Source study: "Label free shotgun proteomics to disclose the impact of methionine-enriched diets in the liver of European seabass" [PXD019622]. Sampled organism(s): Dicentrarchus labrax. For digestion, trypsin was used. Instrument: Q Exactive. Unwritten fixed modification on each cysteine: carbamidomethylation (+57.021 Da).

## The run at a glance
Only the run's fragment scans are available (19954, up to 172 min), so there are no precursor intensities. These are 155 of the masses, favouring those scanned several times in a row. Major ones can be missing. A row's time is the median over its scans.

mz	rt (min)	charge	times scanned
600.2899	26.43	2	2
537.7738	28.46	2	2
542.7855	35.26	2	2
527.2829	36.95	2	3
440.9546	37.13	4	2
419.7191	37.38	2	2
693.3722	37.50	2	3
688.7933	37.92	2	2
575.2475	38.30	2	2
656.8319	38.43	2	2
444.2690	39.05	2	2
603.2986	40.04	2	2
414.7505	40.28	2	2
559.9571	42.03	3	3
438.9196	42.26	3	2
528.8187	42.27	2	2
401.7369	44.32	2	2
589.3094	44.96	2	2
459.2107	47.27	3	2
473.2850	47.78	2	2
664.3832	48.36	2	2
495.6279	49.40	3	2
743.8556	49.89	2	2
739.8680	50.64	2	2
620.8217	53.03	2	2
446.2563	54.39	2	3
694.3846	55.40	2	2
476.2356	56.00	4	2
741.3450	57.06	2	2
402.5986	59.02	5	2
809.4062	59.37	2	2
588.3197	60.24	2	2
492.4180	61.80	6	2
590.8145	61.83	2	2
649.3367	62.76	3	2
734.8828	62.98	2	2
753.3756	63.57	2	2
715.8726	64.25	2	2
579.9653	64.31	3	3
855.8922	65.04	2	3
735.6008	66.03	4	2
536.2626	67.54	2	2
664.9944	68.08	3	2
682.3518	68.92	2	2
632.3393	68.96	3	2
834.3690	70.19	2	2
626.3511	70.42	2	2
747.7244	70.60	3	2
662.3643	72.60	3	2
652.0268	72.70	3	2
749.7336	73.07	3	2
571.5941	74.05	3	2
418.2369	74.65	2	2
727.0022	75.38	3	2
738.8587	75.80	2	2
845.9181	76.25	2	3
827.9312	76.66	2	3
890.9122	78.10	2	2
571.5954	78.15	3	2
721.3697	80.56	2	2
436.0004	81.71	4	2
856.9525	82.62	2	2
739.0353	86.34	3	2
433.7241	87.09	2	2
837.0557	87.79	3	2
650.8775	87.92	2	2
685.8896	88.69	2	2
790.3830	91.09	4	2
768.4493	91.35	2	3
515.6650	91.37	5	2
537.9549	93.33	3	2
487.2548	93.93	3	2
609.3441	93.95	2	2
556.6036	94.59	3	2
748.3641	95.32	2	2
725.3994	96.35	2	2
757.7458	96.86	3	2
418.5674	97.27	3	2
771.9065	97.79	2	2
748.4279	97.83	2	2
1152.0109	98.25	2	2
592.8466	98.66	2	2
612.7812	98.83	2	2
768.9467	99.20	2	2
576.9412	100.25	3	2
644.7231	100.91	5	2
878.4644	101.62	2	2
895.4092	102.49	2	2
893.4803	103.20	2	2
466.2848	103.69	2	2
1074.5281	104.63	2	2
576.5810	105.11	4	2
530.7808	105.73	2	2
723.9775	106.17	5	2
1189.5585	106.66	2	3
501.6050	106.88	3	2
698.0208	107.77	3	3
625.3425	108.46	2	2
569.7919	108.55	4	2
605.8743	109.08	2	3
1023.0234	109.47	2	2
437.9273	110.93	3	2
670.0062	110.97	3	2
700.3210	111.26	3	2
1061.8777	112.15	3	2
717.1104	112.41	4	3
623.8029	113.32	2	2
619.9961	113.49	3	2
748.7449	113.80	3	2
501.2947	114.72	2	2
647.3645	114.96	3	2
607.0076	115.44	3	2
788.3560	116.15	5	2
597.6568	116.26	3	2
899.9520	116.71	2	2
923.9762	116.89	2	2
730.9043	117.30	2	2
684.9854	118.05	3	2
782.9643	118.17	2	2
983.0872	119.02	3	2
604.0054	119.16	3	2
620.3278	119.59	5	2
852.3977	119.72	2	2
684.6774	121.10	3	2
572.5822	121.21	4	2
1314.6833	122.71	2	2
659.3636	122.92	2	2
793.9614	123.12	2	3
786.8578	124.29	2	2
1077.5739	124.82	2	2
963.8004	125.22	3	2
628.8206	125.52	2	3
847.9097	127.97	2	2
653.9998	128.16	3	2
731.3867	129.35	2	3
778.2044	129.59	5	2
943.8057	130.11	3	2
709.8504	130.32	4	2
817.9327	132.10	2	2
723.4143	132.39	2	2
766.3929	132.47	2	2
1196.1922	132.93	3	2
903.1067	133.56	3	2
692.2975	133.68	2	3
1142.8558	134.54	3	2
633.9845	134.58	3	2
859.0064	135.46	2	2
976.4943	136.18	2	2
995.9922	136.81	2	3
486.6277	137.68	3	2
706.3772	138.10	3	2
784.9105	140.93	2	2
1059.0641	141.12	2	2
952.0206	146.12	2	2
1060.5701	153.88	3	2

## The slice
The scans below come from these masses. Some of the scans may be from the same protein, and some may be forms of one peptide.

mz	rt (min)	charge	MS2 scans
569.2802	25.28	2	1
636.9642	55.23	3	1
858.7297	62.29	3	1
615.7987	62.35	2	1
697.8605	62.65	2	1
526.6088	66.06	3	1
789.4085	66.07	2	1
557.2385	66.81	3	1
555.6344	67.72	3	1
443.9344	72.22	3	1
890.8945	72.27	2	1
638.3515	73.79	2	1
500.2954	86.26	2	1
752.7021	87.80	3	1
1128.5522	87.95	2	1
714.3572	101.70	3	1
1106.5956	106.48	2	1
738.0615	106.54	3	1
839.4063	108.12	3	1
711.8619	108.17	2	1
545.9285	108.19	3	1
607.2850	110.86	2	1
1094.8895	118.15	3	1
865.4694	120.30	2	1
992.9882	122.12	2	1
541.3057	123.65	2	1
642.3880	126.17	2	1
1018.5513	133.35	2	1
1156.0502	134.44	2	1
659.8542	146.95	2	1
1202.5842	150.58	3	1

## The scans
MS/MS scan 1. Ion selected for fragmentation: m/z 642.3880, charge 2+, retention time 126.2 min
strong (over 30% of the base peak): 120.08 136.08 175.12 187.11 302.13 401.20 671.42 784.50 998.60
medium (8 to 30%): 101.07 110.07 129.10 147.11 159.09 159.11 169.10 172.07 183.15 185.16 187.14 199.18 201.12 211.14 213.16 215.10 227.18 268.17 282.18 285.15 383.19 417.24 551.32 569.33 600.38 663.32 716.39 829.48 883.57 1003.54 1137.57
Putative IDs:
1. VSVDVIAAQLLR [99%]
Fragment assignments: 101.07 Q immonium, 159.11 a2, 169.10 b2-H2O, 175.12 y1, 185.16 VI-CO internal, 187.11 b2, 199.18 LL-CO internal, 213.16 VI internal, 215.10 VD internal, 227.18 LL internal, 268.17 b3-H2O, 302.13 SVD internal, 383.19 b4-H2O, 401.20 b4, 600.38 y5, 671.42 y6, 784.50 y7, 883.57 y8, 998.60 y9

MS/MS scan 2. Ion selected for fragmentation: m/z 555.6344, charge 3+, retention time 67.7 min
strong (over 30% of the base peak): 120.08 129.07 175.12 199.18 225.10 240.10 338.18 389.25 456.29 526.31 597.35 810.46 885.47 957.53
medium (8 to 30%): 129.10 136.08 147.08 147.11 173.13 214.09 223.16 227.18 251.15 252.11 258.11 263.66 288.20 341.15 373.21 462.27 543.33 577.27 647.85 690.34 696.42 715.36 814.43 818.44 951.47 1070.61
Putative IDs:
1. EQISHLFNVAHTLR [99%]
Fragment assignments: 120.08 F immonium, 175.12 y1, 223.16 HL-CO internal, 225.10 SH internal, 240.10 b2-H2O, 251.15 HL internal, 258.11 b2, 263.66 y4++, 288.20 y2, 338.18 ISH internal, 389.25 y3, 526.31 y4, 577.27 b5-H2O, 597.35 y5, 647.85 y11++, 696.42 y6, 810.46 y7, 951.47 b8-H2O, 957.53 y8, 1070.61 y9

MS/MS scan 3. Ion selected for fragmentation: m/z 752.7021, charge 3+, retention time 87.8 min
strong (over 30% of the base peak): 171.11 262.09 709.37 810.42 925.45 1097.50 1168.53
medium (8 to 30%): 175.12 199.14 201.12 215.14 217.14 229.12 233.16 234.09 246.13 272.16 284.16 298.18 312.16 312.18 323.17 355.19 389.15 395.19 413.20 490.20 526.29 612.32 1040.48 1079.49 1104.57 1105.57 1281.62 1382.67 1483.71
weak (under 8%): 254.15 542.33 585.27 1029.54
Putative IDs:
1. AVTCIDLTTLAGDDTPSNVHR [99%]
Fragment assignments: 171.11 b2, 175.12 y1, 201.12 VT internal, 215.14 LT internal, 229.12 ID internal, 234.09 TC-CO internal, 254.15 b3-H2O, 262.09 TC internal, 272.16 b3, 312.18 y2, 355.19 y6++, 389.15 CID internal, 490.20 TCID internal, 612.32 y5, 709.37 y6, 810.42 y7, 925.45 y8, 1040.48 y9, 1079.49 y10-H2O, 1097.50 y10, 1168.53 y11, 1281.62 y12, 1382.67 y13, 1483.71 y14

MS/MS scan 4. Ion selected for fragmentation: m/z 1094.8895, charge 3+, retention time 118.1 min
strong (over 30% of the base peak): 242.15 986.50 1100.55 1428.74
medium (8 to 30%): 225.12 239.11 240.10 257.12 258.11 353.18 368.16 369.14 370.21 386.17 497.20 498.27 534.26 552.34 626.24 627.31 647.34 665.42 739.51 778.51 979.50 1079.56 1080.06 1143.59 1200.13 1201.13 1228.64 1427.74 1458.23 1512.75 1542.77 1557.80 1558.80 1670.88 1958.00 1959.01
Putative IDs:
1. LQQQEQEIQSLSAEIESLKNPQNLNSSAR [99%]
Fragment assignments: 225.12 b2-NH3, 240.10 QE-H2O internal, 242.15 b2, 257.12 QQ internal, 258.11 QE internal, 353.18 b3-NH3, 368.16 QQE-H2O internal, 370.21 b3, 386.17 QQE internal, 498.27 b4, 534.26 y5, 627.31 b5, 647.34 y6, 979.50 y18++, 986.50 y9, 1079.56 y20++, 1080.06 y20++ isotope, 1100.55 y10, 1143.59 y21++, 1200.13 y22++, 1228.64 y11, 1428.74 y13, 1512.75 y27-NH3++, 1557.80 y14, 1558.80 y14 isotope, 1670.88 y15, 1958.00 y18, 1959.01 y18 isotope

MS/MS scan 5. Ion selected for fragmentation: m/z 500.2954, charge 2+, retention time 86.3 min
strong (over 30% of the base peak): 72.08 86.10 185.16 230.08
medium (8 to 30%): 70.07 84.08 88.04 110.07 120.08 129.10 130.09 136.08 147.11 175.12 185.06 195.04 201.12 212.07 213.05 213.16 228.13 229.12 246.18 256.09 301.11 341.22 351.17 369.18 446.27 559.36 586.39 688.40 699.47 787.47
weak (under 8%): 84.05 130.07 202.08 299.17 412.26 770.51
Putative IDs:
1. DNAINLLVK [99%]
Fragment assignments: 72.08 V immonium, 84.08 K-NH3 immonium, 86.10 L/I immonium, 88.04 a1, 129.10 y1-H2O, 130.09 y1-NH3, 147.11 y1, 202.08 a2, 212.07 b2-H2O, 213.05 b2-NH3, 228.13 IN internal, 230.08 b2, 246.18 y2, 299.17 NAI internal, 301.11 b3, 341.22 INL internal, 412.26 AINL internal, 586.39 y5, 699.47 y6, 770.51 y7
Likely interfering peptide: VLVEILASR (2+), giving 175.12 y1, 213.16 b2, 446.27 y4, 559.36 y5, 688.40 y6, 787.47 y7

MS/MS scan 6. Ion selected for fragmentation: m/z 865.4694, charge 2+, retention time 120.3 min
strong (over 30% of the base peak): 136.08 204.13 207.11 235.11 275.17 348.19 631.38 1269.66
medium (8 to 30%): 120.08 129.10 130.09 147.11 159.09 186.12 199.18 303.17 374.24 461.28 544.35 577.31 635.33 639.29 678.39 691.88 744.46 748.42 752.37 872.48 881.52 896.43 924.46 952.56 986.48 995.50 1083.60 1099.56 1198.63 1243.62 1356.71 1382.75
Putative IDs:
1. AYLLADMAHISGLVAGK [99%]
Fragment assignments: 129.10 y1-H2O, 130.09 y1-NH3, 136.08 Y immonium, 147.11 y1, 186.12 y2-H2O, 204.13 y2, 207.11 a2, 235.11 b2, 275.17 y3, 348.19 b3, 374.24 y4, 461.28 b4, 544.35 y6, 631.38 y7, 635.33 y13++, 691.88 y14++, 744.46 y8, 748.42 y15++, 881.52 y9, 952.56 y10, 986.48 b9, 1083.60 y11, 1099.56 b10, 1198.63 y12, 1243.62 b12, 1269.66 y13, 1356.71 b13, 1382.75 y14

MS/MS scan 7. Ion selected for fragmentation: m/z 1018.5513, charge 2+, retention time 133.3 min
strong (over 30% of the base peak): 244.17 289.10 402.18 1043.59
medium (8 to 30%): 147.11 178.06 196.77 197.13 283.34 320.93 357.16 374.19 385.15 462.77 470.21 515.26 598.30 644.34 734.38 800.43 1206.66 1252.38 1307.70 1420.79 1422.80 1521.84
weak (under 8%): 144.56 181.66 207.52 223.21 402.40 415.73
Putative IDs:
1. CQLLTLTYPLVGNYGVPK [99%]
Fragment assignments: 147.11 y1, 197.13 VP internal, 244.17 y2, 289.10 b2, 374.19 a3, 385.15 b3-NH3, 402.18 b3, 515.26 b4, 598.30 b5-H2O, 644.34 PLVGNY internal, 734.38 y7, 1043.59 y10, 1206.66 y11, 1307.70 y12, 1420.79 y13, 1521.84 y14

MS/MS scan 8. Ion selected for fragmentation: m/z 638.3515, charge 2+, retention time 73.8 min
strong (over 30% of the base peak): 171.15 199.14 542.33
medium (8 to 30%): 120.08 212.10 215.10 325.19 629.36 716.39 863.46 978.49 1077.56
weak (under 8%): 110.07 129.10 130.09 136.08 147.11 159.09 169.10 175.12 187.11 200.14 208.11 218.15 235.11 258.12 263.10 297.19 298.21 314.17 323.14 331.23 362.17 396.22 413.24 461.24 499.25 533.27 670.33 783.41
Putative IDs:
1. VVVDFSSPNIAK [99%]
Fragment assignments: 120.08 F immonium, 129.10 y1-H2O, 130.09 y1-NH3, 147.11 y1, 171.15 a2, 187.11 VD-CO internal, 199.14 b2, 200.14 y2-H2O, 212.10 PN internal, 215.10 VD internal, 218.15 y2, 235.11 FS internal, 263.10 DF internal, 298.21 b3, 314.17 VVD internal, 325.19 PNI internal, 331.23 y3, 362.17 VDF internal, 396.22 PNIA internal, 413.24 b4, 461.24 VVDF internal, 542.33 y5, 629.36 y6, 716.39 y7, 863.46 y8, 978.49 y9, 1077.56 y10

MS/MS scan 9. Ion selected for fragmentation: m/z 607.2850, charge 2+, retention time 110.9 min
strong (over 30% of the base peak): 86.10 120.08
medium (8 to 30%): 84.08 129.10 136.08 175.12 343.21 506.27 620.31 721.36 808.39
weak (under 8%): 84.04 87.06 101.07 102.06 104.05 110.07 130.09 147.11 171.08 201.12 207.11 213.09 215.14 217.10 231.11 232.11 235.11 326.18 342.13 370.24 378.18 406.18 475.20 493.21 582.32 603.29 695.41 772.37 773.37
Putative IDs:
1. (pyro)-QFFSTNYPAR [99%]
Fragment assignments: 84.04 a1, 87.06 N immonium, 101.07 Q immonium, 120.08 F immonium, 136.08 Y immonium, 175.12 y1, 207.11 FS-CO internal, 217.10 FS-H2O internal, 231.11 a2, 235.11 FS internal, 326.18 y3-NH3, 343.21 y3, 378.18 a3, 406.18 b3, 475.20 b4-H2O, 493.21 b4, 506.27 y4, 603.29 y5-NH3, 620.31 y5, 721.36 y6, 808.39 y7

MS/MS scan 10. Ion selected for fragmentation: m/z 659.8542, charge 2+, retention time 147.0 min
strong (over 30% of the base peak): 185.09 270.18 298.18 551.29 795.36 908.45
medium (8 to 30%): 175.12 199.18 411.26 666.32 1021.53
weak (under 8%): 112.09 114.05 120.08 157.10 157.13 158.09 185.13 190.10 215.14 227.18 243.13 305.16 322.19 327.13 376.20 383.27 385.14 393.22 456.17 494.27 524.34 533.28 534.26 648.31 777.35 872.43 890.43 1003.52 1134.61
Putative IDs:
1. (ac)-AALILEDGTAFR [99%]
Fragment assignments: 112.09 R-NH3 immonium, 114.05 b1, 120.08 F immonium, 157.10 a2, 157.13 AL-CO internal, 158.09 y1-NH3, 175.12 y1, 185.09 b2, 185.13 AL internal, 199.18 LI-CO internal, 215.14 LE-CO internal, 227.18 LI internal, 243.13 LE internal, 270.18 a3, 298.18 b3, 305.16 y2-NH3, 322.19 y2, 376.20 y3-NH3, 383.27 a4, 393.22 y3, 411.26 b4, 494.27 y4, 524.34 b5, 533.28 y5-H2O, 534.26 y5-NH3, 551.29 y5, 648.31 y6-H2O, 666.32 y6, 777.35 y7-H2O, 795.36 y7, 890.43 y8-H2O, 908.45 y8, 1003.52 y9-H2O, 1021.53 y9, 1134.61 y10

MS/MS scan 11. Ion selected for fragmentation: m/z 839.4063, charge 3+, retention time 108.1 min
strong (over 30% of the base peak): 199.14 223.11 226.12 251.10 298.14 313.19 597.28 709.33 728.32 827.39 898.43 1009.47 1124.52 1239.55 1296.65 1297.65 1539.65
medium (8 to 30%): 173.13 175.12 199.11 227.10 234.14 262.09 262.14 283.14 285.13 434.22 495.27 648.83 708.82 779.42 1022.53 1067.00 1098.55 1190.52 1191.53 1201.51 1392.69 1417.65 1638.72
Putative IDs:
1. VVNAPIFHVNADDPEAVMYVCR [99%]
Fragment assignments: 175.12 y1, 199.11 PE-CO internal, 199.14 b2, 227.10 PE internal, 283.14 NAP internal, 285.13 FH internal, 298.14 PEA internal, 313.19 b3, 434.22 y3, 495.27 PIFH internal, 597.28 y4, 728.32 y5, 827.39 y6, 898.43 y7, 1067.00 y18++, 1124.52 y9, 1239.55 y10, 1392.69 b13, 1539.65 y13, 1638.72 y14

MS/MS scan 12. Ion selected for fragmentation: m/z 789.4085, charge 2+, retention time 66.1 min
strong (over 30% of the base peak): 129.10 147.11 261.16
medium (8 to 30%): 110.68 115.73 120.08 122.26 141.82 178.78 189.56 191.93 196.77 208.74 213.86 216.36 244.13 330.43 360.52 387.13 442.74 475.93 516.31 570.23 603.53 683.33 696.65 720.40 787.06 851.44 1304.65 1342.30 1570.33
Putative IDs:
1. KQQQDVMGFLAANK [90%]
Fragment assignments: 120.08 F immonium, 129.10 y1-H2O, 147.11 y1, 244.13 y2-NH3, 261.16 y2, 516.31 y5, 720.40 y7, 851.44 y8

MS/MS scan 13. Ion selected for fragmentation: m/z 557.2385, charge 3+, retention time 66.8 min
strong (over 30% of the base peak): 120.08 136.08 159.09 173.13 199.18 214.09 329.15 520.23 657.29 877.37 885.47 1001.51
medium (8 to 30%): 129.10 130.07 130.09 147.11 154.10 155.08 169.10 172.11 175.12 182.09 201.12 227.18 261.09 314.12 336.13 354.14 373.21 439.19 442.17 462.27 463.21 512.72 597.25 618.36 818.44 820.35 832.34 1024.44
Putative IDs:
1. QAMEWFGYHGGACR [99%]
Fragment assignments: 120.08 F immonium, 136.08 Y immonium, 159.09 W immonium, 172.11 a2, 175.12 y1, 182.09 b2-H2O, 261.09 ME internal, 314.12 b3-NH3, 329.15 y6++, 439.19 y8++, 442.17 b4-H2O, 463.21 y4, 512.72 y9++, 520.23 y5, 597.25 y10-NH3++, 657.29 y6, 820.35 y7, 832.34 b7-H2O, 877.37 y8, 1024.44 y9

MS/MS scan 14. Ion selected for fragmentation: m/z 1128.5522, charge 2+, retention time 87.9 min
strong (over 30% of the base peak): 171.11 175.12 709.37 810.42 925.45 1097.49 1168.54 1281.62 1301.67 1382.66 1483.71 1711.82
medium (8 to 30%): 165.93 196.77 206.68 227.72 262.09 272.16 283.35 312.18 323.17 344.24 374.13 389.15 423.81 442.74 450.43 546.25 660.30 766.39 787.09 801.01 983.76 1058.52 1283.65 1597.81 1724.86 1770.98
The same neutral mass as scan 3, in a different charge state and at about the same time. The peaks in common include that scan's y6, y7, y8, y10, y11, y12, y13 and y14.
Putative IDs:
1. AVTCIDLTTLAGDDTPSNVHR [99%]
Fragment assignments: 171.11 b2, 175.12 y1, 262.09 TC internal, 272.16 b3, 312.18 y2, 389.15 CID internal, 660.30 b6, 709.37 y6, 810.42 y7, 925.45 y8, 1097.49 y10, 1168.54 y11, 1281.62 y12, 1382.66 y13, 1483.71 y14, 1711.82 y16

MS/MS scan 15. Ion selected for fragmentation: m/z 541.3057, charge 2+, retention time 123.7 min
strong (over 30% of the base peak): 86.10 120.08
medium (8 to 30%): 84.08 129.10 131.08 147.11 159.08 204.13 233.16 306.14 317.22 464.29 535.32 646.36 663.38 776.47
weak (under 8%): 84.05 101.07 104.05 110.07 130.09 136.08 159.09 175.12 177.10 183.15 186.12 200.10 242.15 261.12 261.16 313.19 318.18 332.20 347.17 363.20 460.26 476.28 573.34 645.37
Putative IDs:
1. TGFLQAFLGK [99%]
Fragment assignments: 84.05 Q-NH3 immonium, 84.08 K-NH3 immonium, 86.10 L/I immonium, 101.07 Q immonium, 120.08 F immonium, 129.10 y1-H2O, 130.09 y1-NH3, 131.08 a2, 147.11 y1, 159.08 b2, 186.12 y2-H2O, 200.10 QA internal, 204.13 y2, 233.16 FL-CO internal, 242.15 LQ internal, 261.16 FL internal, 306.14 b3, 313.19 LQA internal, 317.22 y3, 318.18 GFL internal, 332.20 y6++, 347.17 QAF internal, 460.26 FLQA internal, 464.29 y4, 535.32 y5, 646.36 y6-NH3, 663.38 y6, 776.47 y7

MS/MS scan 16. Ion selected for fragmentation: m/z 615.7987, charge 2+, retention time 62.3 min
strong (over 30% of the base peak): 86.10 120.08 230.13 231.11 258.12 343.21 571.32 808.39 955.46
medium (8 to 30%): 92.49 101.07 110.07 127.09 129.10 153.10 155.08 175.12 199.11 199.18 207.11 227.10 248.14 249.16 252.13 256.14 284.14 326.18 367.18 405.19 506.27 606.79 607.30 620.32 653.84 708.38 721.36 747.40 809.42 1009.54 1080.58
Compared with scan 9, the neutral mass is about 17.03 Da heavier. Shared peaks include scan 9's y1, y3, y4, y5, y6 and y7.
Putative IDs:
1. QFFSTNYPAR [99%]
Fragment assignments: 101.07 a1, 120.08 F immonium, 175.12 y1, 248.14 a2, 258.12 b2-H2O, 326.18 y3-NH3, 343.21 y3, 405.19 b3-H2O, 506.27 y4, 606.79 prec-H2O++, 607.30 prec-H2O++ isotope, 620.32 y5, 721.36 y6, 808.39 y7, 955.46 y8

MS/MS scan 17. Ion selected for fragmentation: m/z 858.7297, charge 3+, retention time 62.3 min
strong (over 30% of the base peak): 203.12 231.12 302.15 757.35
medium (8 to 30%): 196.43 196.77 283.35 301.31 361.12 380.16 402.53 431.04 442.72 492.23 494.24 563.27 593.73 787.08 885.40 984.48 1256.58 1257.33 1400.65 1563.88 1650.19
Putative IDs:
1. MVAAATNNLCEAANSAVQGHASEEK at M+1 [90%]
Fragment assignments: 203.12 a2, 231.12 b2, 302.15 b3, 361.12 CEA internal, 492.23 y4, 563.27 y5, 757.35 y7, 885.40 y8, 984.48 y9, 1256.58 y12

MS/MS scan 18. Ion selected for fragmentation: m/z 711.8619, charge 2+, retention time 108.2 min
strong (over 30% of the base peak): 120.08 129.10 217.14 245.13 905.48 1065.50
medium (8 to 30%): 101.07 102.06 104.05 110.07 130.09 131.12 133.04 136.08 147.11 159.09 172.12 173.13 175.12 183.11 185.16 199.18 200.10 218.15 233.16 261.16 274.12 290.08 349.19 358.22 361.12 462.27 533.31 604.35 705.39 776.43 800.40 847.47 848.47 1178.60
Putative IDs:
1. MLLCEATAAIMAK [99%]
Fragment assignments: 102.06 E immonium, 104.05 M immonium, 129.10 y1-H2O, 130.09 y1-NH3, 133.04 C(cam) immonium, 147.11 y1, 217.14 a2, 218.15 y2, 245.13 b2, 274.12 LC internal, 290.08 CE internal, 349.19 y3, 358.22 b3, 361.12 CEA internal, 462.27 y4, 533.31 y5, 604.35 y6, 705.39 y7, 776.43 y8, 905.48 y9, 1065.50 y10, 1178.60 y11

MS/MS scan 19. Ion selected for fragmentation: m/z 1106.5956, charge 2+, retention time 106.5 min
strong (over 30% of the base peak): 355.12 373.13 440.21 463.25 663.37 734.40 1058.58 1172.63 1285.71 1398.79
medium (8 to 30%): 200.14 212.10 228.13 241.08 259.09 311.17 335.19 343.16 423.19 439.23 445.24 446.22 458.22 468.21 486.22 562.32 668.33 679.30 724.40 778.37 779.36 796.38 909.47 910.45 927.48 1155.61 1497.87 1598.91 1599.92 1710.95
Putative IDs:
1. EENIQTVLINPNIATVQTSK [99%]
Fragment assignments: 200.14 NI-CO internal, 212.10 NP internal, 228.13 NI internal, 241.08 b2-H2O, 259.09 b2, 335.19 y3, 355.12 b3-H2O, 373.13 b3, 439.23 INPN internal, 445.24 y4-H2O, 446.22 y4-NH3, 458.22 a4, 463.25 y4, 468.21 b4-H2O, 486.22 b4, 562.32 y5, 663.37 y6, 734.40 y7, 796.38 b7-H2O, 909.47 b8-H2O, 910.45 b8-NH3, 927.48 b8, 1058.58 y10, 1155.61 y11-NH3, 1172.63 y11, 1285.71 y12, 1398.79 y13, 1497.87 y14, 1598.91 y15, 1599.92 y15 isotope

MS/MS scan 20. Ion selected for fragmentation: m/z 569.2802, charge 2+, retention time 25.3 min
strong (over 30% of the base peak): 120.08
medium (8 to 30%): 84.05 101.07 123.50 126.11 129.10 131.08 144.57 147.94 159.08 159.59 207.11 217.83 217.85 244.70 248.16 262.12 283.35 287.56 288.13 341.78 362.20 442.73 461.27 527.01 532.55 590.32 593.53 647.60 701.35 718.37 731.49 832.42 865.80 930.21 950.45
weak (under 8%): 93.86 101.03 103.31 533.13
Putative IDs:
1. ASFNQEVNTK [99%]
Fragment assignments: 84.05 E-H2O immonium, 101.07 Q immonium, 120.08 F immonium, 129.10 y1-H2O, 131.08 a2, 159.08 b2, 248.16 y2, 262.12 FN internal, 288.13 b3-H2O, 362.20 y3, 461.27 y4, 590.32 y5, 701.35 y6-NH3, 718.37 y6, 832.42 y7

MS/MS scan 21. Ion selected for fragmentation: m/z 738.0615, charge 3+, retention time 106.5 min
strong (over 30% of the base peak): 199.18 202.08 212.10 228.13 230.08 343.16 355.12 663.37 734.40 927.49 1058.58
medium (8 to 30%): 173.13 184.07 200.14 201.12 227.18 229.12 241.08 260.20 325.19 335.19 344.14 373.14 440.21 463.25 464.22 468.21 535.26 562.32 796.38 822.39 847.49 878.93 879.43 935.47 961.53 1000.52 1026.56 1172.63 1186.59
The same neutral mass as scan 19, at another charge and at about the same time. Shared peaks include that scan's b8, y3, y4, y5, y6, y7, y10 and y11.
Putative IDs:
1. EENIQTVLINPNIATVQTSK [90%]
Fragment assignments: 241.08 b2-H2O, 325.19 INP internal, 335.19 y3, 355.12 b3-H2O, 373.14 b3, 463.25 y4, 468.21 b4-H2O, 562.32 y5, 663.37 y6, 734.40 y7, 796.38 b7-H2O, 847.49 y8, 927.49 b8, 961.53 y9, 1058.58 y10, 1172.63 y11

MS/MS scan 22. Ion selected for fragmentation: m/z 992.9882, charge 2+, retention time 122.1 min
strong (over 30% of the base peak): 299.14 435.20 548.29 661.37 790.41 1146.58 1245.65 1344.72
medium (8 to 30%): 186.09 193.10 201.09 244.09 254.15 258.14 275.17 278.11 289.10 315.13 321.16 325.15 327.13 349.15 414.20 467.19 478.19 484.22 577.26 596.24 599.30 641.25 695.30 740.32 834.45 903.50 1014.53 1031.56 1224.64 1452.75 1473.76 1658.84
Putative IDs:
1. YYGGAEVVDQIELLCQK [99%]
Fragment assignments: 186.09 GGA internal, 201.09 AE internal, 244.09 DQ internal, 258.14 y2-NH3, 275.17 y2, 278.11 YGG internal, 289.10 CQ internal, 299.14 a2, 315.13 GGAE internal, 327.13 b2, 349.15 YGGA internal, 435.20 y3, 548.29 y4, 641.25 b6, 661.37 y5, 740.32 b7, 790.41 y6, 903.50 y7, 1014.53 y8-NH3, 1031.56 y8, 1146.58 y9, 1245.65 y10, 1344.72 y11, 1473.76 y12, 1658.84 y15

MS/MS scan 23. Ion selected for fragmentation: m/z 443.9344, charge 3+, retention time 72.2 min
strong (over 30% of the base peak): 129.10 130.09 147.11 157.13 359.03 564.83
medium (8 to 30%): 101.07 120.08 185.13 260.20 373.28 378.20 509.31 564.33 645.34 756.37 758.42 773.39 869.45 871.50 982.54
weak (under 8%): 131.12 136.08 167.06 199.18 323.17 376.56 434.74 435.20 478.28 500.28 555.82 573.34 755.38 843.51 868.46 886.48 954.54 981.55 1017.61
Putative IDs:
1. AIQPIRYDLLK [99%]
Fragment assignments: 101.07 Q immonium, 129.10 y1-H2O, 130.09 y1-NH3, 136.08 Y immonium, 147.11 y1, 157.13 a2, 185.13 b2, 260.20 y2, 373.28 y3, 435.20 RYD internal, 509.31 y8++, 564.33 y9-H2O++, 564.83 y9-NH3++, 573.34 y9++, 645.34 PIRYD internal, 758.42 PIRYDL internal, 1017.61 y8

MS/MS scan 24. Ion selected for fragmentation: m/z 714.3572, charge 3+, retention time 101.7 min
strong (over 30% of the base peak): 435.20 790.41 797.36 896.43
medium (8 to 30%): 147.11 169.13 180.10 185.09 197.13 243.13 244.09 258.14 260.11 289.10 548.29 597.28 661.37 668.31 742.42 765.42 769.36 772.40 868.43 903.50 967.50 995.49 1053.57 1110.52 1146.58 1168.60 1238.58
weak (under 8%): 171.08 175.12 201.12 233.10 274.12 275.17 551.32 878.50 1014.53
Relative to scan 22, this peptide measures about 156.09 Da heavier. The peaks in common include that scan's y2, y3, y4, y5, y6, y7 and y9. Moved by the same mass: scan 22's b6 to 797.36 (b7 here), b7 to 896.43 (b8 here).
Putative IDs:
1. RYYGGAEVVDQIELLCQK [90%]
Fragment assignments: 147.11 y1, 243.13 IE internal, 244.09 DQ internal, 258.14 y2-NH3, 274.12 LC internal, 275.17 y2, 289.10 CQ internal, 435.20 y3, 548.29 y4, 597.28 b5, 661.37 y5, 668.31 b6, 769.36 a7, 772.40 y6-H2O, 790.41 y6, 797.36 b7, 868.43 a8, 896.43 b8, 903.50 y7, 967.50 a9, 995.49 b9, 1014.53 y8-NH3, 1110.52 b10, 1146.58 y9, 1238.58 b11

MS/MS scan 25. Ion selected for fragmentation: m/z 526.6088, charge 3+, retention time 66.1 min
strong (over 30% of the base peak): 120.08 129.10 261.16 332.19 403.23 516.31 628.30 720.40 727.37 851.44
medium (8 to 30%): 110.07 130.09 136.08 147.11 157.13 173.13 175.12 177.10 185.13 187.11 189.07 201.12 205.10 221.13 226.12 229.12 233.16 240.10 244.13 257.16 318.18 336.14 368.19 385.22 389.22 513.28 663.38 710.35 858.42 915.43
The same neutral mass as scan 12, in a different charge state and at about the same time. The peaks in common include that scan's y1, y2, y5, y7 and y8.
Putative IDs:
1. KQQQDVMGFLAANK [99%]
Fragment assignments: 120.08 b2-H2O++, 129.10 y1-H2O, 130.09 y1-NH3, 147.11 y1, 157.13 LA-CO internal, 177.10 GF-CO internal, 185.13 LA internal, 189.07 MG internal, 205.10 GF internal, 244.13 y2-NH3, 257.16 b2, 261.16 y2, 318.18 GFL internal, 332.19 y3, 336.14 MGF internal, 368.19 b3-NH3, 385.22 b3, 389.22 GFLA internal, 403.23 y4, 513.28 b4, 516.31 y5, 628.30 b5, 663.38 y6, 710.35 b6-NH3, 720.40 y7, 727.37 b6, 851.44 y8, 858.42 b7, 915.43 b8

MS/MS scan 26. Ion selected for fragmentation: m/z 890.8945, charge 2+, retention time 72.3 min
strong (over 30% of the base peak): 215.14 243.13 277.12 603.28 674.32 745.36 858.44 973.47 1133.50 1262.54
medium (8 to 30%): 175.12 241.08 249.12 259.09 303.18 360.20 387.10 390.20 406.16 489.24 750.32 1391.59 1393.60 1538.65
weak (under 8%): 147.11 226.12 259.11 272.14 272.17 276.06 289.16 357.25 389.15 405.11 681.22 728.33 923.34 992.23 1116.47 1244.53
Putative IDs:
1. IEFEECDIAANEANR [99%]
Fragment assignments: 175.12 y1, 215.14 a2, 241.08 EE-H2O internal, 243.13 b2, 249.12 EF-CO internal, 259.09 EE internal, 259.11 EF-H2O internal, 272.14 y2-NH3, 276.06 CD internal, 277.12 EF internal, 289.16 y2, 360.20 y3, 387.10 ECD-H2O internal, 389.15 CDI internal, 390.20 b3, 405.11 ECD internal, 406.16 EFE internal, 489.24 y4, 603.28 y5, 674.32 y6, 728.33 y7-NH3, 745.36 y7, 858.44 y8, 923.34 b7, 973.47 y9, 1116.47 y10-NH3, 1133.50 y10, 1244.53 y11-H2O, 1262.54 y11, 1391.59 y12, 1538.65 y13

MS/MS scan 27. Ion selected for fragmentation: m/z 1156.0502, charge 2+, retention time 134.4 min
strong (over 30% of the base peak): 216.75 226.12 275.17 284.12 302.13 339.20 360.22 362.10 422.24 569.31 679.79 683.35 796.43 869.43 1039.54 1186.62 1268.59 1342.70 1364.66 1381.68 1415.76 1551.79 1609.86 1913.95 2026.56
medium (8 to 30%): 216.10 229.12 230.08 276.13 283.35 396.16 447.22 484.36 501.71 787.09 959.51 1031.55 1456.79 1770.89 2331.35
Putative IDs:
1. VSDLDNDGILNDNELNFFQK at M+1 [99%]
Fragment assignments: 275.17 y2, 284.12 b3-H2O, 302.13 b3, 422.24 y3, 569.31 y4, 683.35 y5, 796.43 y6, 1268.59 y10, 1381.68 y11, 1551.79 y13

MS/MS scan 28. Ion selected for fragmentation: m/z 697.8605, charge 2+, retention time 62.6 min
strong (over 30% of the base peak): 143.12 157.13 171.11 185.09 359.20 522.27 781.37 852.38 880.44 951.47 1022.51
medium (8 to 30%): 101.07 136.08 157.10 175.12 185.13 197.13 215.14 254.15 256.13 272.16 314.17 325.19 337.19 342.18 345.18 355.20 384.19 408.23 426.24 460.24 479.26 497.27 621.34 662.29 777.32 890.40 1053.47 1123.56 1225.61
Putative IDs:
1. GITTAAVCVYPSR [99%]
Fragment assignments: 136.08 Y immonium, 143.12 a2, 157.10 PS-CO internal, 171.11 b2, 175.12 y1, 185.09 PS internal, 197.13 IT-H2O internal, 215.14 IT internal, 254.15 b3-H2O, 272.16 b3, 342.18 y3-NH3, 345.18 TTAA internal, 355.20 b4-H2O, 359.20 y3, 426.24 b5-H2O, 497.27 b6-H2O, 522.27 y4, 621.34 y5, 781.37 y6, 880.44 y7, 951.47 y8, 1022.51 y9, 1123.56 y10

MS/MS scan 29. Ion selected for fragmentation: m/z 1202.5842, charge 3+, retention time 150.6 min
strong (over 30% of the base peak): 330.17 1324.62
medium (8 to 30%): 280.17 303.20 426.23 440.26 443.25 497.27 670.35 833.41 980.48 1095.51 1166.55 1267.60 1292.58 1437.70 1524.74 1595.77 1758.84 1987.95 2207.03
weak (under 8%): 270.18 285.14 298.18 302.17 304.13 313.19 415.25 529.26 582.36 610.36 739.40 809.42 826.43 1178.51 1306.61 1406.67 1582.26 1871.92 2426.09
Putative IDs:
1. SELLPTVQALESMGYDLYASLGTADFYTEHGVK [99%]
Fragment assignments: 280.17 PTV-H2O internal, 298.18 PTV internal, 302.17 a3, 303.20 y3, 313.19 QAL internal, 330.17 b3, 415.25 a4, 426.23 PTVQ internal, 440.26 y4, 443.25 b4, 497.27 PTVQA internal, 610.36 PTVQAL internal, 670.35 y6, 833.41 y7, 980.48 y8, 1095.51 y9, 1166.55 y10, 1267.60 y11, 1306.61 y12-H2O, 1324.62 y12, 1437.70 y13, 1524.74 y14, 1582.26 y29++, 1595.77 y15, 1758.84 y16, 1871.92 y17, 2207.03 y20

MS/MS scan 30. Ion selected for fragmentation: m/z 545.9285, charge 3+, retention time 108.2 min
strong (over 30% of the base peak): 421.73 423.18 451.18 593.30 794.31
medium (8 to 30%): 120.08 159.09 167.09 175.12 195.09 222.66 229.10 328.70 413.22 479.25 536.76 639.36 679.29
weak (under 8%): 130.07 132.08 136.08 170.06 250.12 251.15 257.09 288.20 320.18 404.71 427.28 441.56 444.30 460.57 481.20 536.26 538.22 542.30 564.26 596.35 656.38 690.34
Putative IDs: none found

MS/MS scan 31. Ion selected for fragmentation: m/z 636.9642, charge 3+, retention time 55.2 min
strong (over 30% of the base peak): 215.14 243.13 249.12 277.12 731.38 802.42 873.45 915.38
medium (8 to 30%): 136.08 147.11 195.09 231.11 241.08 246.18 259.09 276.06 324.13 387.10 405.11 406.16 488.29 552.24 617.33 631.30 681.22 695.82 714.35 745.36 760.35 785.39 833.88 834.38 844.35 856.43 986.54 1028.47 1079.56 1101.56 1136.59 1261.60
Relative to scan 26, the neutral mass is about 128.10 Da heavier. The peaks in common include that scan's b2. Moved by the same mass: that scan's y3 to 488.29 (y4 here), y4 to 617.33 (y5 here), y5 to 731.38 (y6 here), y6 to 802.42 (y7 here), y7 to 873.45 (y8 here).
Putative IDs:
1. IEFEECDIAANEANRK [99%]
Fragment assignments: 147.11 y1, 215.14 a2, 241.08 EE-H2O internal, 243.13 b2, 249.12 EF-CO internal, 259.09 EE internal, 276.06 CD internal, 277.12 EF internal, 387.10 ECD-H2O internal, 405.11 ECD internal, 406.16 EFE internal, 488.29 y4, 617.33 y5, 631.30 y11++, 695.82 y12++, 714.35 y6-NH3, 731.38 y6, 760.35 y13++, 785.39 y7-NH3, 802.42 y7, 833.88 y14++, 834.38 y14++ isotope, 856.43 y8-NH3, 873.45 y8, 986.54 y9, 1101.56 y10, 1261.60 y11
Likely interfering peptide: HGEIDYEAIVK (2+), giving 195.09 b2, 246.18 y2, 324.13 b3, 552.24 b5, 844.35 b7, 915.38 b8, 1028.47 b9, 1079.56 y9, 1136.59 y10

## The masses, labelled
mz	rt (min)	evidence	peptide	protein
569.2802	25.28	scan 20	ASFNQEVNTK	Flotillin (A0A8P4KI06)
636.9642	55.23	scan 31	IEFEECDIAANEANRK	SH3 domain-binding glutamic acid-rich-like protein (A0A8C4HU80)
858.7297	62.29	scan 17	MVAAATNNLCEAANSAVQGHASEEK at M+1	Talin 1 (A0A8C4IDA6)
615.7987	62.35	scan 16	QFFSTNYPAR	2-iminobutanoate/2-iminopropanoate deaminase (A0A8C4DVH9)
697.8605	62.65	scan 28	GITTAAVCVYPSR	Deoxyribose-phosphate aldolase (A0A8P4KMP5)
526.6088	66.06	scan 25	KQQQDVMGFLAANK	SH3 domain-binding glutamic acid-rich-like protein (A0A8C4HU80)
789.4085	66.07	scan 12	KQQQDVMGFLAANK	SH3 domain-binding glutamic acid-rich-like protein (A0A8C4HU80)
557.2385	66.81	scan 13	QAMEWFGYHGGACR	hoga1
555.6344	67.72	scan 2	EQISHLFNVAHTLR	cad
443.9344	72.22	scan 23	AIQPIRYDLLK	Deoxyribose-phosphate aldolase (A0A8P4KMP5)
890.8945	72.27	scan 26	IEFEECDIAANEANR	SH3 domain-binding glutamic acid-rich-like protein (A0A8C4HU80)
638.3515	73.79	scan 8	VVVDFSSPNIAK	rars1
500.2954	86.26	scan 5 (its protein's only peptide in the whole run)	DNAINLLVK	unc45a (rests on one peptide)
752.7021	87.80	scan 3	AVTCIDLTTLAGDDTPSNVHR	Deoxyribose-phosphate aldolase (A0A8P4KMP5)
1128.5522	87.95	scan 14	AVTCIDLTTLAGDDTPSNVHR	Deoxyribose-phosphate aldolase (A0A8P4KMP5)
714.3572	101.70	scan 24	RYYGGAEVVDQIELLCQK	SHMT2
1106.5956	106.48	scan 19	EENIQTVLINPNIATVQTSK	cad
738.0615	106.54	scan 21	EENIQTVLINPNIATVQTSK	cad
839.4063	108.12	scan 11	VVNAPIFHVNADDPEAVMYVCR	2-oxoglutarate dehydrogenase complex component E1 (A0A8C4EAV0)
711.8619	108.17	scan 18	MLLCEATAAIMAK	rars1
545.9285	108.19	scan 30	unassigned	-
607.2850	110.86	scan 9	(pyro)-QFFSTNYPAR	2-iminobutanoate/2-iminopropanoate deaminase (A0A8C4DVH9)
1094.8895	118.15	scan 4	LQQQEQEIQSLSAEIESLKNPQNLNSSAR	rars1
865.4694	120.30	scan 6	AYLLADMAHISGLVAGK	SHMT2
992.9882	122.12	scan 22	YYGGAEVVDQIELLCQK	SHMT2
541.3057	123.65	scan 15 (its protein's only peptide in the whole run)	TGFLQAFLGK	rhot1a (rests on one peptide)
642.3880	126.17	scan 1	VSVDVIAAQLLR	relch
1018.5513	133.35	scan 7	CQLLTLTYPLVGNYGVPK	cad
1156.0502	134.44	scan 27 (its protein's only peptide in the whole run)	VSDLDNDGILNDNELNFFQK at M+1	rhot1a (rests on one peptide)
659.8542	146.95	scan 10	(ac)-AALILEDGTAFR	cad
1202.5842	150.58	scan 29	SELLPTVQALESMGYDLYASLGTADFYTEHGVK	cad

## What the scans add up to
- Scans 2, 7, 10, 19, 21 and 29: 5 peptides of Multifunctional protein CAD (cad, A0A8C4HKD8). These scans cover residues 11-22, 56-73, 432-451, 1336-1368 and 1951-1964 of its 2240 residues.
- Scans 3, 14, 23 and 28: 3 peptides of Deoxyribose-phosphate aldolase (A0A8P4KMP5). These scans cover residues 69-89, 94-104 and 112-124 of its 337 residues.
- Scans 4, 8 and 18: 3 peptides of Arginine--tRNA ligase, cytoplasmic (rars1, A0A8C4GW49). These scans cover residues 42-70, 224-235 and 665-677 of its 690 residues.
- Scans 6, 22 and 24: 3 peptides of Serine hydroxymethyltransferase (SHMT2, E6ZF77). These scans cover residues 114-131 and 256-272 of its 513 residues.
- Scans 12, 25, 26 and 31: 3 peptides of SH3 domain-binding glutamic acid-rich-like protein (A0A8C4HU80). These scans cover residues 9-38 of its 106 residues.
- Scans 15 and 27: 2 peptides of Mitochondrial Rho GTPase (rhot1a, A0A8C4IUZ7). These scans cover residues 195-214 and 432-441 of its 660 residues.